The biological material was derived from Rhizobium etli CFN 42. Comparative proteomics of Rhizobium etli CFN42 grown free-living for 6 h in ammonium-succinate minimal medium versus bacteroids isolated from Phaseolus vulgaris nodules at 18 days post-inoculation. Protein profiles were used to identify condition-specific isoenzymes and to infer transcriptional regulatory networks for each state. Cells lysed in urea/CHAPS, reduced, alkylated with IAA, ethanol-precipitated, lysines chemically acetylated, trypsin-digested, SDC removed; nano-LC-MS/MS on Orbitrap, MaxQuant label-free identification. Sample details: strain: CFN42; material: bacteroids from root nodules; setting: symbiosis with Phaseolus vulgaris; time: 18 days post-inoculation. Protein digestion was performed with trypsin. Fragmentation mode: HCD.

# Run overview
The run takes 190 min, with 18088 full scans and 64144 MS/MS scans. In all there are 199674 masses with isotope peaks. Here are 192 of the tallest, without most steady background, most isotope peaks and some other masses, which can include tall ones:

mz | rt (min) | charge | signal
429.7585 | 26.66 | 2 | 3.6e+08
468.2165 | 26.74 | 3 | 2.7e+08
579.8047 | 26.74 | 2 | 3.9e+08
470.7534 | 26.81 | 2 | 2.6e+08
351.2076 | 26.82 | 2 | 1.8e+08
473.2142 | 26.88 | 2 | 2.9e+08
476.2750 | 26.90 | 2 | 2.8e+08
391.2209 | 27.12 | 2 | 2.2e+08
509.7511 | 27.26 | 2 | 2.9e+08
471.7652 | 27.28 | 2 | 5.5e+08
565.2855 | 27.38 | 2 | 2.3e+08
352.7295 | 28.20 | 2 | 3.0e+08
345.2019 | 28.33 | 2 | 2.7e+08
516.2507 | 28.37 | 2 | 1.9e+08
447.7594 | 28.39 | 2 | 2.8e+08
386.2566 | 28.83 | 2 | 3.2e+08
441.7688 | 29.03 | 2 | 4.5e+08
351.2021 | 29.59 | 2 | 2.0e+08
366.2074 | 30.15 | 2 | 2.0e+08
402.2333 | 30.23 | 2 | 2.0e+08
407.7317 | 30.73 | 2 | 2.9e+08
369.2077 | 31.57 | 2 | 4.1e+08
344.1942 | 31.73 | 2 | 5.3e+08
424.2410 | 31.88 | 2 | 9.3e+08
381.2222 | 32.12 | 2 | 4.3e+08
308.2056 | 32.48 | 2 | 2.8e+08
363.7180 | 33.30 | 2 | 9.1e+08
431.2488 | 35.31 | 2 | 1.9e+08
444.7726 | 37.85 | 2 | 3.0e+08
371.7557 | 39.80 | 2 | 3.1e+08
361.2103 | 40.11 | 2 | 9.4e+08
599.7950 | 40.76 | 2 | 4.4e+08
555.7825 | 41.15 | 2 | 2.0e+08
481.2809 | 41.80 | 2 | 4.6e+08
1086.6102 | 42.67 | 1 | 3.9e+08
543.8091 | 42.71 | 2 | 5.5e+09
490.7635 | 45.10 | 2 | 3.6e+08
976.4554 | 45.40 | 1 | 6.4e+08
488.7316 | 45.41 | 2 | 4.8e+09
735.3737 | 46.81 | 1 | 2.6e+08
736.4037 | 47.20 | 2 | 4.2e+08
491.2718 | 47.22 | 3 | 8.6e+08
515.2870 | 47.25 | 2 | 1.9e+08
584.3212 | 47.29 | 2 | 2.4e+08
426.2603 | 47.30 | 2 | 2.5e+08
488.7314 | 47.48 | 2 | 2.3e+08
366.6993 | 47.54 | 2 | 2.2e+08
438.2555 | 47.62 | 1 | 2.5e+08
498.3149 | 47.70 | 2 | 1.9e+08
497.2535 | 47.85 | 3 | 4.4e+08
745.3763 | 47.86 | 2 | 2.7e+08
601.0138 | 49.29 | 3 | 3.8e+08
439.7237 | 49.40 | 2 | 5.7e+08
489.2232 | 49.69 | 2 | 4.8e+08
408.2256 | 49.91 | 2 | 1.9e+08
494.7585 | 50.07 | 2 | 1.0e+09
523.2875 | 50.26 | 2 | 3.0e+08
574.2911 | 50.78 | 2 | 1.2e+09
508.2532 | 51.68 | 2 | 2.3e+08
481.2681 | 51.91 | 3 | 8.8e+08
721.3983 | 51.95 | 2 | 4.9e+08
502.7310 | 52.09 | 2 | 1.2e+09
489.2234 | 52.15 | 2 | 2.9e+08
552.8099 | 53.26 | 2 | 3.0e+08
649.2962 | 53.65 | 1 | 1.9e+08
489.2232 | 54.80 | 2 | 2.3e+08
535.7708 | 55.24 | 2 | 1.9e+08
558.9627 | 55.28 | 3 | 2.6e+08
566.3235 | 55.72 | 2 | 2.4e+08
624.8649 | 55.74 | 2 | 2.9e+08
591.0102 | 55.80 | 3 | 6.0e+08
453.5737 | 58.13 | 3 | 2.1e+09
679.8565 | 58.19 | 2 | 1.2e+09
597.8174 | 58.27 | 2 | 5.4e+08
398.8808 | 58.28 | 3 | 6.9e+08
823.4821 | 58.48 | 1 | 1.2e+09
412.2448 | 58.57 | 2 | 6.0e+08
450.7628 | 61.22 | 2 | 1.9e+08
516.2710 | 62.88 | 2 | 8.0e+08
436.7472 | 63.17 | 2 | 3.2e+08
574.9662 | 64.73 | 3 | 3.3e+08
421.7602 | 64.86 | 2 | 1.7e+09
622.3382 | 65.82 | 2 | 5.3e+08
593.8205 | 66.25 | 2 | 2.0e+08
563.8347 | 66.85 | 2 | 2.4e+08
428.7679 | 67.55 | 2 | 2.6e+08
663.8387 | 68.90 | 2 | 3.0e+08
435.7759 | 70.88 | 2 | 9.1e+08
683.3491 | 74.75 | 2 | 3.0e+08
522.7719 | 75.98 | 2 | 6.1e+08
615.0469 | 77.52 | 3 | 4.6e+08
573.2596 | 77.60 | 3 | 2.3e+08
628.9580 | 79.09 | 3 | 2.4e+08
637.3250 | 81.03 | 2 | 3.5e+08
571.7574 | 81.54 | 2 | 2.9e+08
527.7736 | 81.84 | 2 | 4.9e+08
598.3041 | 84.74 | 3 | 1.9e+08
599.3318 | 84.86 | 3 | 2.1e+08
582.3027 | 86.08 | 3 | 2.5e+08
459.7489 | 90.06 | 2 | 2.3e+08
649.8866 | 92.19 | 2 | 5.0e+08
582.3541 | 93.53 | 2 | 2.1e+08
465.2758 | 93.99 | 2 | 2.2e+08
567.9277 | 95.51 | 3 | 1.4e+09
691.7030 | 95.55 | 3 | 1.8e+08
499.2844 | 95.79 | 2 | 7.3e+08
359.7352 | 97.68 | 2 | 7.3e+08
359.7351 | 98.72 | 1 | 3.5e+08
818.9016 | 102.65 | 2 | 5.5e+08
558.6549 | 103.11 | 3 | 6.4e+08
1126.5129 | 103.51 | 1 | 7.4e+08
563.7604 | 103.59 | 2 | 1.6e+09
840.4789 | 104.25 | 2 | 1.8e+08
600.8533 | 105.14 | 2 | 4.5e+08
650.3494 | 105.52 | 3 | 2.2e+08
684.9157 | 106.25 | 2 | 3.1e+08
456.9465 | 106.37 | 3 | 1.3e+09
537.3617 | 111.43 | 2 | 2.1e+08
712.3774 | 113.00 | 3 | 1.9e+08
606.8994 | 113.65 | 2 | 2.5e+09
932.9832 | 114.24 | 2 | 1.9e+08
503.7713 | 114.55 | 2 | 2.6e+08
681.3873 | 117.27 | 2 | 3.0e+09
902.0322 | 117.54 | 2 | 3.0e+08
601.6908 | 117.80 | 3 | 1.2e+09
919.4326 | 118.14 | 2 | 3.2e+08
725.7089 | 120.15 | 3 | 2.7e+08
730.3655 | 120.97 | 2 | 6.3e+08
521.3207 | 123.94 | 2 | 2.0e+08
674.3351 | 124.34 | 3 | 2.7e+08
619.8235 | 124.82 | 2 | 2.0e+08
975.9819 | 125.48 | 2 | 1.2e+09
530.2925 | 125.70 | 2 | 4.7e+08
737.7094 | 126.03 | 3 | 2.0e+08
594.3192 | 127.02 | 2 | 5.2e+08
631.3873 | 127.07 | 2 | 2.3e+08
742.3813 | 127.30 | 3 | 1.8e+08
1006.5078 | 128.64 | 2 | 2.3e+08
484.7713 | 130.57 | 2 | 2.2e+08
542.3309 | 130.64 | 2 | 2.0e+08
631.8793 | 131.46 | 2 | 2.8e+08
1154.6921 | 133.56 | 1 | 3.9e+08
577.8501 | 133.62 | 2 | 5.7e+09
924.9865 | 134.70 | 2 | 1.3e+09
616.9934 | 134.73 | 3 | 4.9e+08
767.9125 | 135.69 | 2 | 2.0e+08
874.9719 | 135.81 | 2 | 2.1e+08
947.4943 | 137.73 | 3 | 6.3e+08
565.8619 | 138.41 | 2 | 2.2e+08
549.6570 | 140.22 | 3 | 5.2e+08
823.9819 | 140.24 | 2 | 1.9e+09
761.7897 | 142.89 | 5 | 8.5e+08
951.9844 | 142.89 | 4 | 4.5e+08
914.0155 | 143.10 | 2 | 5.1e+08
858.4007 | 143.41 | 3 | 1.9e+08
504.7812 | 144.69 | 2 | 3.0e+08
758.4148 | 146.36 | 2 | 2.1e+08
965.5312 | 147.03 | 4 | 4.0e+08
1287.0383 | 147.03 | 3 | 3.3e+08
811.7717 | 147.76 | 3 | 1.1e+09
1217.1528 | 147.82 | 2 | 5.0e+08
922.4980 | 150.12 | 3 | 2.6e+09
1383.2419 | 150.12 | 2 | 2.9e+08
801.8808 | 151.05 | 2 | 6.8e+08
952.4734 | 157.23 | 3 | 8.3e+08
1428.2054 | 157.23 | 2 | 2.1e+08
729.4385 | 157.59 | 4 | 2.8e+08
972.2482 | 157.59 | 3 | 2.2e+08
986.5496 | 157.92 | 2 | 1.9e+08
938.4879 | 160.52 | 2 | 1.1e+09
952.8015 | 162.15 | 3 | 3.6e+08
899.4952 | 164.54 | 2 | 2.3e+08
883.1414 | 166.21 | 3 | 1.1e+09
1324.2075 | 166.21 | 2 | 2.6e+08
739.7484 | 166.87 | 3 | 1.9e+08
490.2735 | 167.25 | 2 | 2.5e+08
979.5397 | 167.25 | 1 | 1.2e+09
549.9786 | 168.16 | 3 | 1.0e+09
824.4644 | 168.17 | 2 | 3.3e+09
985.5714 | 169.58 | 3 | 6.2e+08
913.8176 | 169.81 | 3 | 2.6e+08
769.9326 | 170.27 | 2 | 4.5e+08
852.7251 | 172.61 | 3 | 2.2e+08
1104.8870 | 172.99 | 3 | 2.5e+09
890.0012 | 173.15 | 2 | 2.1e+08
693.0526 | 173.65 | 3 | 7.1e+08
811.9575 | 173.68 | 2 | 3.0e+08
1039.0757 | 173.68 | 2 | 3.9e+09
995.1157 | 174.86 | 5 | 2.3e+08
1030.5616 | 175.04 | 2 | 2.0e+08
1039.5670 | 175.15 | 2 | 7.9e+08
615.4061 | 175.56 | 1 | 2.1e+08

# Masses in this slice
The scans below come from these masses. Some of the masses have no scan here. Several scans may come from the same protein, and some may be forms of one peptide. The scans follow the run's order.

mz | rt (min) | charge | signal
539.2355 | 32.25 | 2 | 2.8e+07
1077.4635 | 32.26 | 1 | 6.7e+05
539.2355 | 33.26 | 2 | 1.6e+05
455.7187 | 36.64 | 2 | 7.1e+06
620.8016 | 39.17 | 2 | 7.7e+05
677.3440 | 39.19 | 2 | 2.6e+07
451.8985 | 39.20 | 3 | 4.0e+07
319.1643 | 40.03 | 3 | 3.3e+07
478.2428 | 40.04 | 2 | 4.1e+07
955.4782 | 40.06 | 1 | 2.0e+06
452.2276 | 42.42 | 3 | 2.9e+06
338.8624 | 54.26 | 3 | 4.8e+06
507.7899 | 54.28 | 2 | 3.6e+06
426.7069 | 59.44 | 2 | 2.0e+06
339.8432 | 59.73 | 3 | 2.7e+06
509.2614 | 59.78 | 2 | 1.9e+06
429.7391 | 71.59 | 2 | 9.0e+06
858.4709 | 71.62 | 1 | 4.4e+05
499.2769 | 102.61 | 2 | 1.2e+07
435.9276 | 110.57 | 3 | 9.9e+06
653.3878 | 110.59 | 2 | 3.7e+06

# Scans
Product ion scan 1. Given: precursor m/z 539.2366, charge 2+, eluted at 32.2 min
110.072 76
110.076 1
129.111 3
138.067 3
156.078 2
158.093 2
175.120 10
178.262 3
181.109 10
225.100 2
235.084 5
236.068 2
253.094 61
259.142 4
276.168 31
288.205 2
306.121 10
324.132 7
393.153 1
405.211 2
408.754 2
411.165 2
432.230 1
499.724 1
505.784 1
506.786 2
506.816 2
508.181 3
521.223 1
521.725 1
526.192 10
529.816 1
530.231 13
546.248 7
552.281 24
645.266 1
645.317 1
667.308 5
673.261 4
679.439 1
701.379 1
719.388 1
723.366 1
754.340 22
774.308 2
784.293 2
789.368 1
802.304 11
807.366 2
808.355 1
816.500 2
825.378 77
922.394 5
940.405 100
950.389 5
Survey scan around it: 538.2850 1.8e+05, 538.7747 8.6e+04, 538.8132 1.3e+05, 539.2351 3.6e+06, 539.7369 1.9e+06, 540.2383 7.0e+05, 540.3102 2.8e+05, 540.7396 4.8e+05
Ranking:
  HDASDFETR (firm, 99%)
Assignments:
175.120  y1
276.168  y2
405.211  y3
552.281  y4
667.308  y5
754.340  y6
825.378  y7
940.405  y8
253.094  b2
324.132  b3
411.165  b4
526.192  b5
673.261  b6
802.304  b7
158.093  y1-NH3
259.142  y2-NH3
807.366  y7-H2O
808.355  y7-NH3
922.394  y8-H2O
235.084  b2-H2O
306.121  b3-H2O
393.153  b4-H2O
508.181  b5-H2O
784.293  b7-H2O
225.100  a2
645.266  a6
774.308  a7
530.231  parent-H2O(2+)
110.072  immonium H

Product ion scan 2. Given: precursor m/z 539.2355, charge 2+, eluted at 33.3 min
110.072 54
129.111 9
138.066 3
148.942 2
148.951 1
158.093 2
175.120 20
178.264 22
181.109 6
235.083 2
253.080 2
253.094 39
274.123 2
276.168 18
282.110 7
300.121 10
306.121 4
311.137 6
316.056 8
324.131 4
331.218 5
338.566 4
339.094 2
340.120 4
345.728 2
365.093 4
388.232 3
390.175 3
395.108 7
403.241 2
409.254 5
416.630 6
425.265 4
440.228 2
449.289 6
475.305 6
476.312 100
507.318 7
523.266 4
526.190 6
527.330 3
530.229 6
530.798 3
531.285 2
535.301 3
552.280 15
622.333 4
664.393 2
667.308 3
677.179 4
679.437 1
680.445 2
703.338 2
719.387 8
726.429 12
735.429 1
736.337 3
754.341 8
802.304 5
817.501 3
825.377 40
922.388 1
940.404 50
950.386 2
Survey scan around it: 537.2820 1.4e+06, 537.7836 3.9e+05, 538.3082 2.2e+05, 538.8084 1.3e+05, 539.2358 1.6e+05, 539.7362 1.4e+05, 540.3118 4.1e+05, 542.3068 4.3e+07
The same precursor as scan 1. Shared peaks include that scan's b7, y1, y2, y4, y5, y6, y7 and y8.
Ranking:
  HDASDFETR (firm, 99%)
Assignments:
175.120  y1
276.168  y2
552.280  y4
667.308  y5
754.341  y6
825.377  y7
940.404  y8
253.094  b2
324.131  b3
526.190  b5
802.304  b7
158.093  y1-NH3
922.388  y8-H2O
235.083  b2-H2O
306.121  b3-H2O
530.229  parent-H2O(2+)
110.072  immonium H

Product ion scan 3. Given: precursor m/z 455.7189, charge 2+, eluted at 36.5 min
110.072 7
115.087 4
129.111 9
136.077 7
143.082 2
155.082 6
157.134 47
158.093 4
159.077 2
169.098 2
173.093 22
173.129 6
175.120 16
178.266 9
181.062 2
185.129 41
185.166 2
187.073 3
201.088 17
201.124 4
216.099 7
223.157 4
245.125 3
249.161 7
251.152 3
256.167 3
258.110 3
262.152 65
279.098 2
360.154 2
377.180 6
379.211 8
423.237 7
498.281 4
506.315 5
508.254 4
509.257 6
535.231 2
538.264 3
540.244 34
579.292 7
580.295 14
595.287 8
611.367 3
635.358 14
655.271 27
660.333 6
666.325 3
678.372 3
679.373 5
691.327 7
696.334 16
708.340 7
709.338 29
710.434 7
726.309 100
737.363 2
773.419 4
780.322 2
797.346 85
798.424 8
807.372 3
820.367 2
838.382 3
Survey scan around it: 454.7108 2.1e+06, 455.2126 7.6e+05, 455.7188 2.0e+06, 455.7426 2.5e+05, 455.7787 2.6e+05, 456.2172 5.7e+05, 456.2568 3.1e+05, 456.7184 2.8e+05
Ranking:
  IAADYDSR (firm, 99%)
Assignments:
175.120  y1
262.152  y2
377.180  y3
540.244  y4
655.271  y5
726.309  y6
797.346  y7
185.129  b2
256.167  b3
158.093  y1-NH3
245.125  y2-NH3
360.154  y3-NH3
780.322  y7-NH3
157.134  a2
115.087  internal AA-CO
143.082  internal AA
159.077  internal AD-CO
187.073  internal AD
258.110  internal AAD
279.098  internal DY
136.077  immonium Y

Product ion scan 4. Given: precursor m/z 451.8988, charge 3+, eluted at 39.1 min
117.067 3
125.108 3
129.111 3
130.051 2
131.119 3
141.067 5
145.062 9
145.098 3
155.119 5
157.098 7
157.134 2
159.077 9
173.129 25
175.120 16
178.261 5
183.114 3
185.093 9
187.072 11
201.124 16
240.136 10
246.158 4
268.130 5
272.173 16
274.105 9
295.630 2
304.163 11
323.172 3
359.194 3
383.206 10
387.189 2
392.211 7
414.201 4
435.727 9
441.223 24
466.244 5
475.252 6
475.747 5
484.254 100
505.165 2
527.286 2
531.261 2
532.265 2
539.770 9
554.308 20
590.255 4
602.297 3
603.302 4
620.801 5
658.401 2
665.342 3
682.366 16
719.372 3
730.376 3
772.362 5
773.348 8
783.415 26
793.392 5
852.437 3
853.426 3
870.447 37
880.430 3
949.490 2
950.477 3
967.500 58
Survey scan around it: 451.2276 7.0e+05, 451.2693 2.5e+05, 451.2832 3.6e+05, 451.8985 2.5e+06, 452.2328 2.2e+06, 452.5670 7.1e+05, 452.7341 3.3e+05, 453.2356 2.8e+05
Ranking:
  LSGEPSTQLHER (firm, 99%)
Assignments:
175.120  y1
304.163  y2
441.223  y3
554.308  y4
682.366  y5
783.415  y6
392.211  y6(2+)
870.447  y7
435.727  y7(2+)
967.500  y8
484.254  y8(2+)
620.801  y11(2+)
414.201  y11(3+)
201.124  b2
387.189  b4
665.342  y5-NH3
383.206  y6-H2O(2+)
852.437  y7-H2O
853.426  y7-NH3
949.490  y8-H2O
950.477  y8-NH3
475.252  y8-H2O(2+)
539.770  y9-H2O(2+)
183.114  b2-H2O
240.136  b3-H2O
173.129  a2
359.194  a4
117.067  internal SG-CO
145.062  internal SG
157.098  internal PS-CO
159.077  internal GE-CO
185.093  internal PS
187.072  internal GE
274.105  internal SGE
527.286  internal PSTQL

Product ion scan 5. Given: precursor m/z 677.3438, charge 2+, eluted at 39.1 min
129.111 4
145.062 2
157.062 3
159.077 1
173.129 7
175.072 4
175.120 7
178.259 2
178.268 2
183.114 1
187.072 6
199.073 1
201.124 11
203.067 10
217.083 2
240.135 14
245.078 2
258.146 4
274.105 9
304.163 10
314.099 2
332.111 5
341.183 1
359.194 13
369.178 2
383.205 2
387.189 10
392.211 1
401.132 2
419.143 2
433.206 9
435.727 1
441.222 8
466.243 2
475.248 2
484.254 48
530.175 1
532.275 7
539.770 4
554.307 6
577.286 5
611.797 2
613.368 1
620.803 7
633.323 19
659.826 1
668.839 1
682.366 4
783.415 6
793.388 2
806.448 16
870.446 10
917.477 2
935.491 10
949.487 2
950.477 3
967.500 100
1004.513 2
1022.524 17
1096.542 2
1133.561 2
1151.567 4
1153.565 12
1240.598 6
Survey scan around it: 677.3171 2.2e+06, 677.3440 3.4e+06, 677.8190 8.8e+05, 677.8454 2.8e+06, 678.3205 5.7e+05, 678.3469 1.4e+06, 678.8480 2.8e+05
Same neutral mass as scan 4, in a different charge state and at about the same time. The peaks in common include that scan's y5, y6, y6(2+), y7, y7(2+), y8, y8(2+) and y11(2+).
Ranking:
  LSGEPSTQLHER (firm, 99%)
Assignments:
175.120  y1
304.163  y2
441.222  y3
554.307  y4
682.366  y5
783.415  y6
392.211  y6(2+)
870.446  y7
435.727  y7(2+)
967.500  y8
484.254  y8(2+)
1096.542  y9
1153.565  y10
577.286  y10(2+)
1240.598  y11
620.803  y11(2+)
201.124  b2
258.146  b3
387.189  b4
383.205  y6-H2O(2+)
949.487  y8-H2O
950.477  y8-NH3
475.248  y8-H2O(2+)
539.770  y9-H2O(2+)
611.797  y11-H2O(2+)
183.114  b2-H2O
240.135  b3-H2O
369.178  b4-H2O
173.129  a2
359.194  a4
145.062  internal SG
159.077  internal GE-CO
187.072  internal GE
274.105  internal SGE

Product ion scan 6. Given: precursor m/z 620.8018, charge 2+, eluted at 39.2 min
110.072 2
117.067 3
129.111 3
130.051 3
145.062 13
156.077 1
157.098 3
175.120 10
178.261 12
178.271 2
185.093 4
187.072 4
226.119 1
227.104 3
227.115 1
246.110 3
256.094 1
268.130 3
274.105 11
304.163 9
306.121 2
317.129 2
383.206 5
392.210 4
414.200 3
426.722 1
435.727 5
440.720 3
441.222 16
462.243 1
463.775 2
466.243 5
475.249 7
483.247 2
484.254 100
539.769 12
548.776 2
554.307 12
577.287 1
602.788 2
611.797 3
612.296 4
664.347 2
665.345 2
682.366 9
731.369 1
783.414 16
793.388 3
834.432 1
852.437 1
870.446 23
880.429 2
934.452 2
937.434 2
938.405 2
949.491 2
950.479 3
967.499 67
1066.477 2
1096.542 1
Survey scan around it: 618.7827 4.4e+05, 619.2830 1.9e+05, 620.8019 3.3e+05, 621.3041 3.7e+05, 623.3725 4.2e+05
Compared with scan 5, this peptide measures about 113.08 Da lighter. The two peak together, so the shorter may have broken off the longer in the ion source. Shared peaks include that scan's y6, y6(2+), y7, y7(2+), y8, y8(2+), y9 and y10(2+). Shifted by that mass: that scan's b3 to 145.062 (b2 here), b4 to 274.105 (b3 here).
Ranking:
  SGEPSTQLHER (firm, 99%)
Assignments:
175.120  y1
304.163  y2
441.222  y3
554.307  y4
682.366  y5
783.414  y6
392.210  y6(2+)
870.446  y7
435.727  y7(2+)
967.499  y8
484.254  y8(2+)
1096.542  y9
548.776  y9(2+)
577.287  y10(2+)
145.062  b2
274.105  b3
937.434  b9
1066.477  b10
665.345  y5-NH3
383.206  y6-H2O(2+)
852.437  y7-H2O
426.722  y7-H2O(2+)
949.491  y8-H2O
950.479  y8-NH3
475.249  y8-H2O(2+)
539.769  y9-H2O(2+)
256.094  b3-H2O
117.067  a2
246.110  a3
611.797  parent-H2O(2+)
157.098  internal PS-CO
185.093  internal PS
187.072  internal GE
227.104  internal EP
414.200  internal PSTQ
664.347  internal PSTQLH
110.072  immonium H
612.296  parent-H2O(2+) 13C

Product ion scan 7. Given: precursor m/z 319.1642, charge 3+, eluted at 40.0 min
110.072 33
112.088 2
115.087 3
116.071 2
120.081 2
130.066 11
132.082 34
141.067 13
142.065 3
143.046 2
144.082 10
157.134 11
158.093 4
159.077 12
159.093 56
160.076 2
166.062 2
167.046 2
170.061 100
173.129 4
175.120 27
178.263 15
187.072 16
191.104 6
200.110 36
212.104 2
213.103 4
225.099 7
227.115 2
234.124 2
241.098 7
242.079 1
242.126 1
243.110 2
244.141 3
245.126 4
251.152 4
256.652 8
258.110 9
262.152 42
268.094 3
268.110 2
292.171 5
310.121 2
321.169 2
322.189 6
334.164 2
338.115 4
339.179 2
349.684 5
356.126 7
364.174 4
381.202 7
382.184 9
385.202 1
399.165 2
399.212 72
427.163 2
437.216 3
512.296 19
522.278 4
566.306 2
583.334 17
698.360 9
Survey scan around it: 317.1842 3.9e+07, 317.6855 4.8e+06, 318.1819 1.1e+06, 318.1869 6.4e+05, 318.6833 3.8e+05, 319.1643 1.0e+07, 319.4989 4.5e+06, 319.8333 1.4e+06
Ranking:
  WADAIHSR (firm, 99%)
Assignments:
175.120  y1
262.152  y2
399.212  y3
200.110  y3(2+)
512.296  y4
256.652  y4(2+)
583.334  y5
292.171  y5(2+)
698.360  y6
349.684  y6(2+)
385.202  y7(2+)
158.093  y1-NH3
244.141  y2-H2O
245.126  y2-NH3
381.202  y3-H2O
382.184  y3-NH3
191.104  y3-H2O(2+)
566.306  y5-NH3
159.077  internal AD-CO
187.072  internal AD
225.099  internal HS
251.152  internal IH
258.110  internal ADA
322.189  internal AIH
437.216  internal DAIH
110.072  immonium H
112.088  immonium R-NH3
159.093  immonium W

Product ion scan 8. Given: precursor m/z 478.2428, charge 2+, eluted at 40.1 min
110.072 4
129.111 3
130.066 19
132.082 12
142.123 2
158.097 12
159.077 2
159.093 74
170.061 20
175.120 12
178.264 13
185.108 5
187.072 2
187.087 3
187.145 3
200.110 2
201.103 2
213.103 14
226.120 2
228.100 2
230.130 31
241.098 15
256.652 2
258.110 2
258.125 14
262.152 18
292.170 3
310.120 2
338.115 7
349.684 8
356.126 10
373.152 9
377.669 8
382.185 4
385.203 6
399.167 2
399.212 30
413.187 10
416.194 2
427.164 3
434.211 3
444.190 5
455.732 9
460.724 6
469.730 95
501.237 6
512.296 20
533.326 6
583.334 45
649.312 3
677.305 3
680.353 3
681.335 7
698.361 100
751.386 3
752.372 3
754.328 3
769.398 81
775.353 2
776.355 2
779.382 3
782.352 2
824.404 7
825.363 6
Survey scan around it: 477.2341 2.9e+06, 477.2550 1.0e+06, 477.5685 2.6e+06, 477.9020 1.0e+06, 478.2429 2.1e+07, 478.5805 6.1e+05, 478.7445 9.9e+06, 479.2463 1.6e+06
Same neutral mass as scan 7, at another charge and at about the same time. Recurring here: scan 7's y3, y4, y4(2+), y5, y5(2+), y6, y6(2+) and y7(2+).
Ranking:
  WADAIHSR (firm, 99%)
Assignments:
175.120  y1
262.152  y2
399.212  y3
512.296  y4
256.652  y4(2+)
583.334  y5
292.170  y5(2+)
698.361  y6
349.684  y6(2+)
769.398  y7
385.203  y7(2+)
258.125  b2
373.152  b3
444.190  b4
382.185  y3-NH3
680.353  y6-H2O
681.335  y6-NH3
751.386  y7-H2O
752.372  y7-NH3
230.130  a2
416.194  a4
469.730  parent-NH3(2+)
159.077  internal AD-CO
187.072  internal AD
258.110  internal ADA
110.072  immonium H
159.093  immonium W

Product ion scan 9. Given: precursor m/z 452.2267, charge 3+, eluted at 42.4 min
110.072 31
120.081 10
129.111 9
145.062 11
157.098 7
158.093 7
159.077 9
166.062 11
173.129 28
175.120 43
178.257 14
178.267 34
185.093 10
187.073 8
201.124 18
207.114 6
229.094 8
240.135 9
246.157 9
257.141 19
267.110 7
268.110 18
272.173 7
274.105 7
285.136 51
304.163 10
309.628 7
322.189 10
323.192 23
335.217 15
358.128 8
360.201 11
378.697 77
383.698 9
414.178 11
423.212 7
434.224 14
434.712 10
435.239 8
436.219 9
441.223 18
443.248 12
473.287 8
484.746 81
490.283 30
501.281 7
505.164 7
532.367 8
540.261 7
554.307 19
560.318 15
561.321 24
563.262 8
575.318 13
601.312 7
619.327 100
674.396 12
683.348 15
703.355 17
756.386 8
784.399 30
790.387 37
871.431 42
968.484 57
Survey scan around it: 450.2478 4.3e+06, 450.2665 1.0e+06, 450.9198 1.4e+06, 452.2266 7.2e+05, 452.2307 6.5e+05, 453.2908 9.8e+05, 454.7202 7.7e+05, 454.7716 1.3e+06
Against scan 4, the neutral mass is about 0.98 Da heavier. The peaks in common include that scan's b2, y1, y2, y3 and y4. Moved by the same mass, divided by the ion's charge: scan 4's y5 to 683.348, y6 to 784.399, y7 to 871.431, y7(2+) to 436.219, y8 to 968.484.
Ranking:
  LSGEPSTQ(deam)LHER (firm, 99%)
Assignments:
175.120  y1
304.163  y2
441.223  y3
554.307  y4
683.348  y5
784.399  y6
871.431  y7
436.219  y7(2+)
968.484  y8
484.746  y8(2+)
201.124  b2
158.093  y1-NH3
423.212  y3-H2O
383.698  y6-H2O(2+)
540.261  y9-H2O(2+)
240.135  b3-H2O
173.129  a2
274.105  internal SGE
110.072  immonium H

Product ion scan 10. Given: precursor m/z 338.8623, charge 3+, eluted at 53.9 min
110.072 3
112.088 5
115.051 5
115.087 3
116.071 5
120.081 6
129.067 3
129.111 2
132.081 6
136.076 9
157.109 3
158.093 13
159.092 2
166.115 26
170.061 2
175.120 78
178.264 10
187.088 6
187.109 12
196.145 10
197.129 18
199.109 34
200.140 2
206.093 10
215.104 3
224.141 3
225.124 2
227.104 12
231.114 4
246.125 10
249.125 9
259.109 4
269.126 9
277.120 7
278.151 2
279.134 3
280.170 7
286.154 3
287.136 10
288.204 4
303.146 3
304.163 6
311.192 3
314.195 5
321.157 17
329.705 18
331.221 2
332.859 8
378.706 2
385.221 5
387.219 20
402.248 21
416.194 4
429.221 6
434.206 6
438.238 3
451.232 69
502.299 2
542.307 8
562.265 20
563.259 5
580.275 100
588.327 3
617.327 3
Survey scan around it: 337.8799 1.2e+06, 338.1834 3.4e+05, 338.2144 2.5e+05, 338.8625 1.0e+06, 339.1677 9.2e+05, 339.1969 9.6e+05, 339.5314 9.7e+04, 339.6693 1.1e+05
Ranking:
  QLDVLDRR (firm, 99%)
Assignments:
175.120  y1
331.221  y2
166.115  y2(2+)
280.170  y4(2+)
329.705  y5(2+)
387.219  y6(2+)
157.109  y1-H2O
158.093  y1-NH3
314.195  y2-NH3
429.221  y3-NH3
542.307  y4-NH3
378.706  y6-NH3(2+)
224.141  b2-H2O
225.124  b2-NH3
438.238  b4-H2O
332.859  parent-H2O(3+)
385.221  internal LDR
112.088  immonium R-NH3

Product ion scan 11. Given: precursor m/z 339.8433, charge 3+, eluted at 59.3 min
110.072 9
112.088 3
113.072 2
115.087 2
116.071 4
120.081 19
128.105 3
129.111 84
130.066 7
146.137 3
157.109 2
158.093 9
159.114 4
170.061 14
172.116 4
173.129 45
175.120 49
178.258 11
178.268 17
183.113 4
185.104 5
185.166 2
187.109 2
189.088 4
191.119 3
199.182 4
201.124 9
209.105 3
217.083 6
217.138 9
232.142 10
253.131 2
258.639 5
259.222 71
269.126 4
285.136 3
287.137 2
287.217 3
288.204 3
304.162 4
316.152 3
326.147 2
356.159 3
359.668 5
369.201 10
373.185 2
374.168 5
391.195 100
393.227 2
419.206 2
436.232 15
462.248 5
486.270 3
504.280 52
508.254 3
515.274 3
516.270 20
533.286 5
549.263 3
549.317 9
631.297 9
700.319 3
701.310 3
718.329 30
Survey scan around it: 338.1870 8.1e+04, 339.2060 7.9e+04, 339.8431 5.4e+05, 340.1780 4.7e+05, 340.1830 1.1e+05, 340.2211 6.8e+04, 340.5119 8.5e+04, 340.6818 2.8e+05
Ranking:
  VSLSDFHGR (firm, 99%)
Assignments:
175.120  y1
232.142  y2
369.201  y3
185.104  y3(2+)
516.270  y4
258.639  y4(2+)
631.297  y5
316.152  y5(2+)
718.329  y6
359.668  y6(2+)
187.109  b2
157.109  y1-H2O
158.093  y1-NH3
700.319  y6-H2O
701.310  y6-NH3
159.114  a2
110.072  immonium H
112.088  immonium R-NH3
120.081  immonium F

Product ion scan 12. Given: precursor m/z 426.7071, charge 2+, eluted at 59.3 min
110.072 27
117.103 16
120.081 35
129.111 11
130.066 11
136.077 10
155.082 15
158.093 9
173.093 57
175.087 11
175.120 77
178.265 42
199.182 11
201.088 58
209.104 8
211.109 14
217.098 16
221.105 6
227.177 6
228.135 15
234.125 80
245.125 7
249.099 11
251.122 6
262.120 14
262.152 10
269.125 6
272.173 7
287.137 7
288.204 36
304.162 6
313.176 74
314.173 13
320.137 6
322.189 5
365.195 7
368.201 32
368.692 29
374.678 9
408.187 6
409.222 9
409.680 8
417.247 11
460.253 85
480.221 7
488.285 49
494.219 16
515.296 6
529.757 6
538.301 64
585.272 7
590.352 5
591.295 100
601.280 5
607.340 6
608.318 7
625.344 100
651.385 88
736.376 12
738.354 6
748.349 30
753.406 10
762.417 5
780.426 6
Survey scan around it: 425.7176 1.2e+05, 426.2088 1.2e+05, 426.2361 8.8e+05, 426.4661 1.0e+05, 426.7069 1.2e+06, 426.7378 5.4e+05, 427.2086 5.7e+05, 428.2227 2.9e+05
Ranking:
  NFMGVER (firm, 99%)
Assignments:
175.120  y1
304.162  y2
460.253  y4
591.295  y5
262.120  b2
158.093  y1-NH3
287.137  y2-NH3
234.125  a2
120.081  immonium F
Probable second peptide in the scan: AELLYSR/2 at m/z 426.24, with b2 201.088, y2 262.152, b3 314.173, y4 538.301, y5 651.385, y6 780.426

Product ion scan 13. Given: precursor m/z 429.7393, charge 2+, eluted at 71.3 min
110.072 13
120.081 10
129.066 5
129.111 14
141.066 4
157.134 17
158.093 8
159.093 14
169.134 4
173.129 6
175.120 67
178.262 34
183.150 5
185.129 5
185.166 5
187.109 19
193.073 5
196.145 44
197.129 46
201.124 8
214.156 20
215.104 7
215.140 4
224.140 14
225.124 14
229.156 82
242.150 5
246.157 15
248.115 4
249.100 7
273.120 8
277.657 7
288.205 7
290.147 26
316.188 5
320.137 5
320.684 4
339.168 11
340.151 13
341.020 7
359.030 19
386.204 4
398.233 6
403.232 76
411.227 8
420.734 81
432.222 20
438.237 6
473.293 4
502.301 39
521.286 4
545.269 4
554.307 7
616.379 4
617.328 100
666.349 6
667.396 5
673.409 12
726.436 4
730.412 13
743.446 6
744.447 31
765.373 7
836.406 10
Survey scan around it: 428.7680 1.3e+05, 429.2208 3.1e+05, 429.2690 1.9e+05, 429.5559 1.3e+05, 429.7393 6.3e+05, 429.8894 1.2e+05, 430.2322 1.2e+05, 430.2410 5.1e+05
Ranking:
  QLDVLDR (firm, 99%)
Assignments:
175.120  y1
290.147  y2
403.232  y3
502.301  y4
617.328  y5
730.412  y6
242.150  b2
158.093  y1-NH3
273.120  y2-NH3
386.204  y3-NH3
224.140  b2-H2O
225.124  b2-NH3
339.168  b3-H2O
340.151  b3-NH3
438.237  b4-H2O
666.349  b6-H2O
214.156  a2
420.734  parent-H2O(2+)
187.109  internal DV-CO
215.104  internal DV

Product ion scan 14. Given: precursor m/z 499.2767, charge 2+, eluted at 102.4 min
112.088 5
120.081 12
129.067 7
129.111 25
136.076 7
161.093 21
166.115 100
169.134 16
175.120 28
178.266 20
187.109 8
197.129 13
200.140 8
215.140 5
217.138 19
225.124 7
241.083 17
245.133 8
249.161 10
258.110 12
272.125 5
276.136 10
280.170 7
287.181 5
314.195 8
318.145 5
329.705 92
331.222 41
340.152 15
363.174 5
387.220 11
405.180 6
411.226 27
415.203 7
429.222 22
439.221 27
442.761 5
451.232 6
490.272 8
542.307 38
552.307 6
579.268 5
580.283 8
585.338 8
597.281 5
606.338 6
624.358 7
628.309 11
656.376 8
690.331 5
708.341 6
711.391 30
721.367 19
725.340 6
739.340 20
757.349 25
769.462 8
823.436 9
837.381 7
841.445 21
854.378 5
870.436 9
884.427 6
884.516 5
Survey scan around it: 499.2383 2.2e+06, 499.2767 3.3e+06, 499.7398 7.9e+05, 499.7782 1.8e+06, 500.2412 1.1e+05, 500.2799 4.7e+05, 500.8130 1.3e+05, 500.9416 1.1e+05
Compared with scan 10, this peptide measures about 17.03 Da lighter. The peaks in common include scan 10's y1, y2, y4(2+), y5(2+) and y6(2+).
Ranking:
  (pyro)-QLDVLDRR (firm, 99%)
Assignments:
175.120  y1
331.222  y2
280.170  y4(2+)
329.705  y5(2+)
387.220  y6(2+)
225.124  b2
340.152  b3
439.221  b4
552.307  b5
823.436  b7
314.195  y2-NH3
429.222  y3-NH3
542.307  y4-NH3
197.129  a2
411.226  a4
490.272  parent-H2O(2+)
112.088  immonium R-NH3

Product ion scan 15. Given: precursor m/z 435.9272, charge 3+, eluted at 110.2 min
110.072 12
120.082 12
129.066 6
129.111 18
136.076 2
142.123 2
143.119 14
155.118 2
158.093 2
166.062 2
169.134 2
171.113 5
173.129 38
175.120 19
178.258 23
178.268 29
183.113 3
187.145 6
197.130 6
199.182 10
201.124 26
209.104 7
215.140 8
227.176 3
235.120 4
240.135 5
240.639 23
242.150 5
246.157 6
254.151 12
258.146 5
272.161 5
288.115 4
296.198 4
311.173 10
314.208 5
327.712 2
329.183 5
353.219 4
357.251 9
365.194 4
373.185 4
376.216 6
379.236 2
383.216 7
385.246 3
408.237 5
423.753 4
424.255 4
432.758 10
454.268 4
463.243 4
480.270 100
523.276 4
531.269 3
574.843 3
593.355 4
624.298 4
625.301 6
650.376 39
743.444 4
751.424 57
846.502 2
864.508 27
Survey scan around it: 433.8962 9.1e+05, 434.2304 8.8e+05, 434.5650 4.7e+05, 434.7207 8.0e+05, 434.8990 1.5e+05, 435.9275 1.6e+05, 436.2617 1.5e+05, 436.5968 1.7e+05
Ranking:
  AGLSILTGIPHAR (firm, 99%)
Assignments:
175.120  y1
246.157  y2
383.216  y3
480.270  y4
240.639  y4(2+)
593.355  y5
650.376  y6
751.424  y7
376.216  y7(2+)
864.508  y8
432.758  y8(2+)
129.066  b2
242.150  b3
329.183  b4
158.093  y1-NH3
463.243  y4-NH3
846.502  y8-H2O
423.753  y8-H2O(2+)
311.173  b4-H2O
424.255  b5-H2O
143.119  internal GL-CO
171.113  internal GL
173.129  internal LS-CO
183.113  internal LS-H2O
187.145  internal LT-CO
197.130  internal LT-H2O
199.182  internal IL-CO
201.124  internal LS
209.104  internal HA
215.140  internal LT
227.176  internal IL
235.120  internal PH
240.135  internal GLS-H2O
254.151  internal LTG-H2O
258.146  internal GLS
272.161  internal LTG
296.198  internal LSI-H2O
314.208  internal LSI
385.246  internal ILTG
110.072  immonium H

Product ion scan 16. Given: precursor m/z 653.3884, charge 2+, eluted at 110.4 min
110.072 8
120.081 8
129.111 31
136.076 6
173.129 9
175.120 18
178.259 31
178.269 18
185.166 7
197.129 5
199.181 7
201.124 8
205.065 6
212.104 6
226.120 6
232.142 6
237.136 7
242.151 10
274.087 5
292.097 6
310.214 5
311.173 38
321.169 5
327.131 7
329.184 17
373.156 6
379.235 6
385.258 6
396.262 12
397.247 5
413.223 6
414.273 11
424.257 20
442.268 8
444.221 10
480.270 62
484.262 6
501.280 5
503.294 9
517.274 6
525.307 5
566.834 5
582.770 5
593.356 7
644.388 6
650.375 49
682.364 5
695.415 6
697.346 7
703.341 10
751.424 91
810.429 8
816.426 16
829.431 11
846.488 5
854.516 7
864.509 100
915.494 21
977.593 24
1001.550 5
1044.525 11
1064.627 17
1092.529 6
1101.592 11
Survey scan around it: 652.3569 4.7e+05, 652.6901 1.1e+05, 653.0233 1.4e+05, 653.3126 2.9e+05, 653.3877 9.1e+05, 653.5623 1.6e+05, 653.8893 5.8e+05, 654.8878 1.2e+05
The same neutral mass as scan 15, in a different charge state and at about the same time. Recurring here: scan 15's b3, b4, y1, y4, y5, y6, y7 and y8.
Ranking:
  AGLSILTGIPHAR (firm, 99%)
Assignments:
175.120  y1
480.270  y4
593.356  y5
650.375  y6
751.424  y7
864.509  y8
977.593  y9
1064.627  y10
242.151  b3
329.184  b4
442.268  b5
311.173  b4-H2O
424.257  b5-H2O
695.415  b8-H2O
414.273  a5
644.388  parent-H2O(2+)
173.129  internal LS-CO
201.124  internal LS
110.072  immonium H

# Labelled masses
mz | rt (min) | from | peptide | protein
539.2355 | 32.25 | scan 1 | HDASDFETR | Probable glutathione S-transferase protein (Q2K220)
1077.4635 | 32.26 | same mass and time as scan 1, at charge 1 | HDASDFETR | Probable glutathione S-transferase protein (Q2K220)
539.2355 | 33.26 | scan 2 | HDASDFETR | Probable glutathione S-transferase protein (Q2K220)
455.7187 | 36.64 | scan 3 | IAADYDSR | Hypothetical conserved protein (Q2KAP8)
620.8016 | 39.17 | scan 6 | SGEPSTQLHER | Probable glutathione S-transferase protein (Q2K220)
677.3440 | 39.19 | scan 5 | LSGEPSTQLHER | Probable glutathione S-transferase protein (Q2K220)
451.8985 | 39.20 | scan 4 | LSGEPSTQLHER | Probable glutathione S-transferase protein (Q2K220)
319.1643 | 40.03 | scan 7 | WADAIHSR | Probable glutathione S-transferase protein (Q2K220)
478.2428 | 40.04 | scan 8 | WADAIHSR | Probable glutathione S-transferase protein (Q2K220)
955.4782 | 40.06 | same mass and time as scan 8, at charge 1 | WADAIHSR | Probable glutathione S-transferase protein (Q2K220)
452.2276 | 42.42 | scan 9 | LSGEPSTQ(deam)LHER | Probable glutathione S-transferase protein (Q2K220)
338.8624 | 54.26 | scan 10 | QLDVLDRR | Probable glutathione S-transferase protein (Q2K220)
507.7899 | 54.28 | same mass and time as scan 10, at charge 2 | QLDVLDRR | Probable glutathione S-transferase protein (Q2K220)
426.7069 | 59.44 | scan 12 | NFMGVER | bcp
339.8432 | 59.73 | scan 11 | VSLSDFHGR | bcp
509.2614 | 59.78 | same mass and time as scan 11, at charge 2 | VSLSDFHGR | bcp
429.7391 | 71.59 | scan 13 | QLDVLDR | Probable glutathione S-transferase protein (Q2K220)
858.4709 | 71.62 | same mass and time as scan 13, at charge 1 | QLDVLDR | Probable glutathione S-transferase protein (Q2K220)
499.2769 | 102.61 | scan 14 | (pyro)-QLDVLDRR | Probable glutathione S-transferase protein (Q2K220)
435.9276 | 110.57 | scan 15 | AGLSILTGIPHAR | Hypothetical conserved protein (Q2KAP8)
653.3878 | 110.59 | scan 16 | AGLSILTGIPHAR | Hypothetical conserved protein (Q2KAP8)

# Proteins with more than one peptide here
- Scans 1, 2, 4, 5, 6, 7, 8, 9, 10, 13 and 14: 6 peptides of Probable glutathione S-transferase protein (RHE_PB00095, Q2K220). These scans cover residues 187-194, 243-250 and 262-282 of its 291 residues.
- Scans 3, 15 and 16: 2 peptides of Hypothetical conserved protein (RHE_CH01283, Q2KAP8). These scans cover residues 20-32 and 87-94 of its 101 residues.
- Scans 11 and 12: 2 peptides of thioredoxin-dependent peroxiredoxin (bcp, Q2K7Z4). These scans cover residues 23-31 and 115-121 of its 157 residues.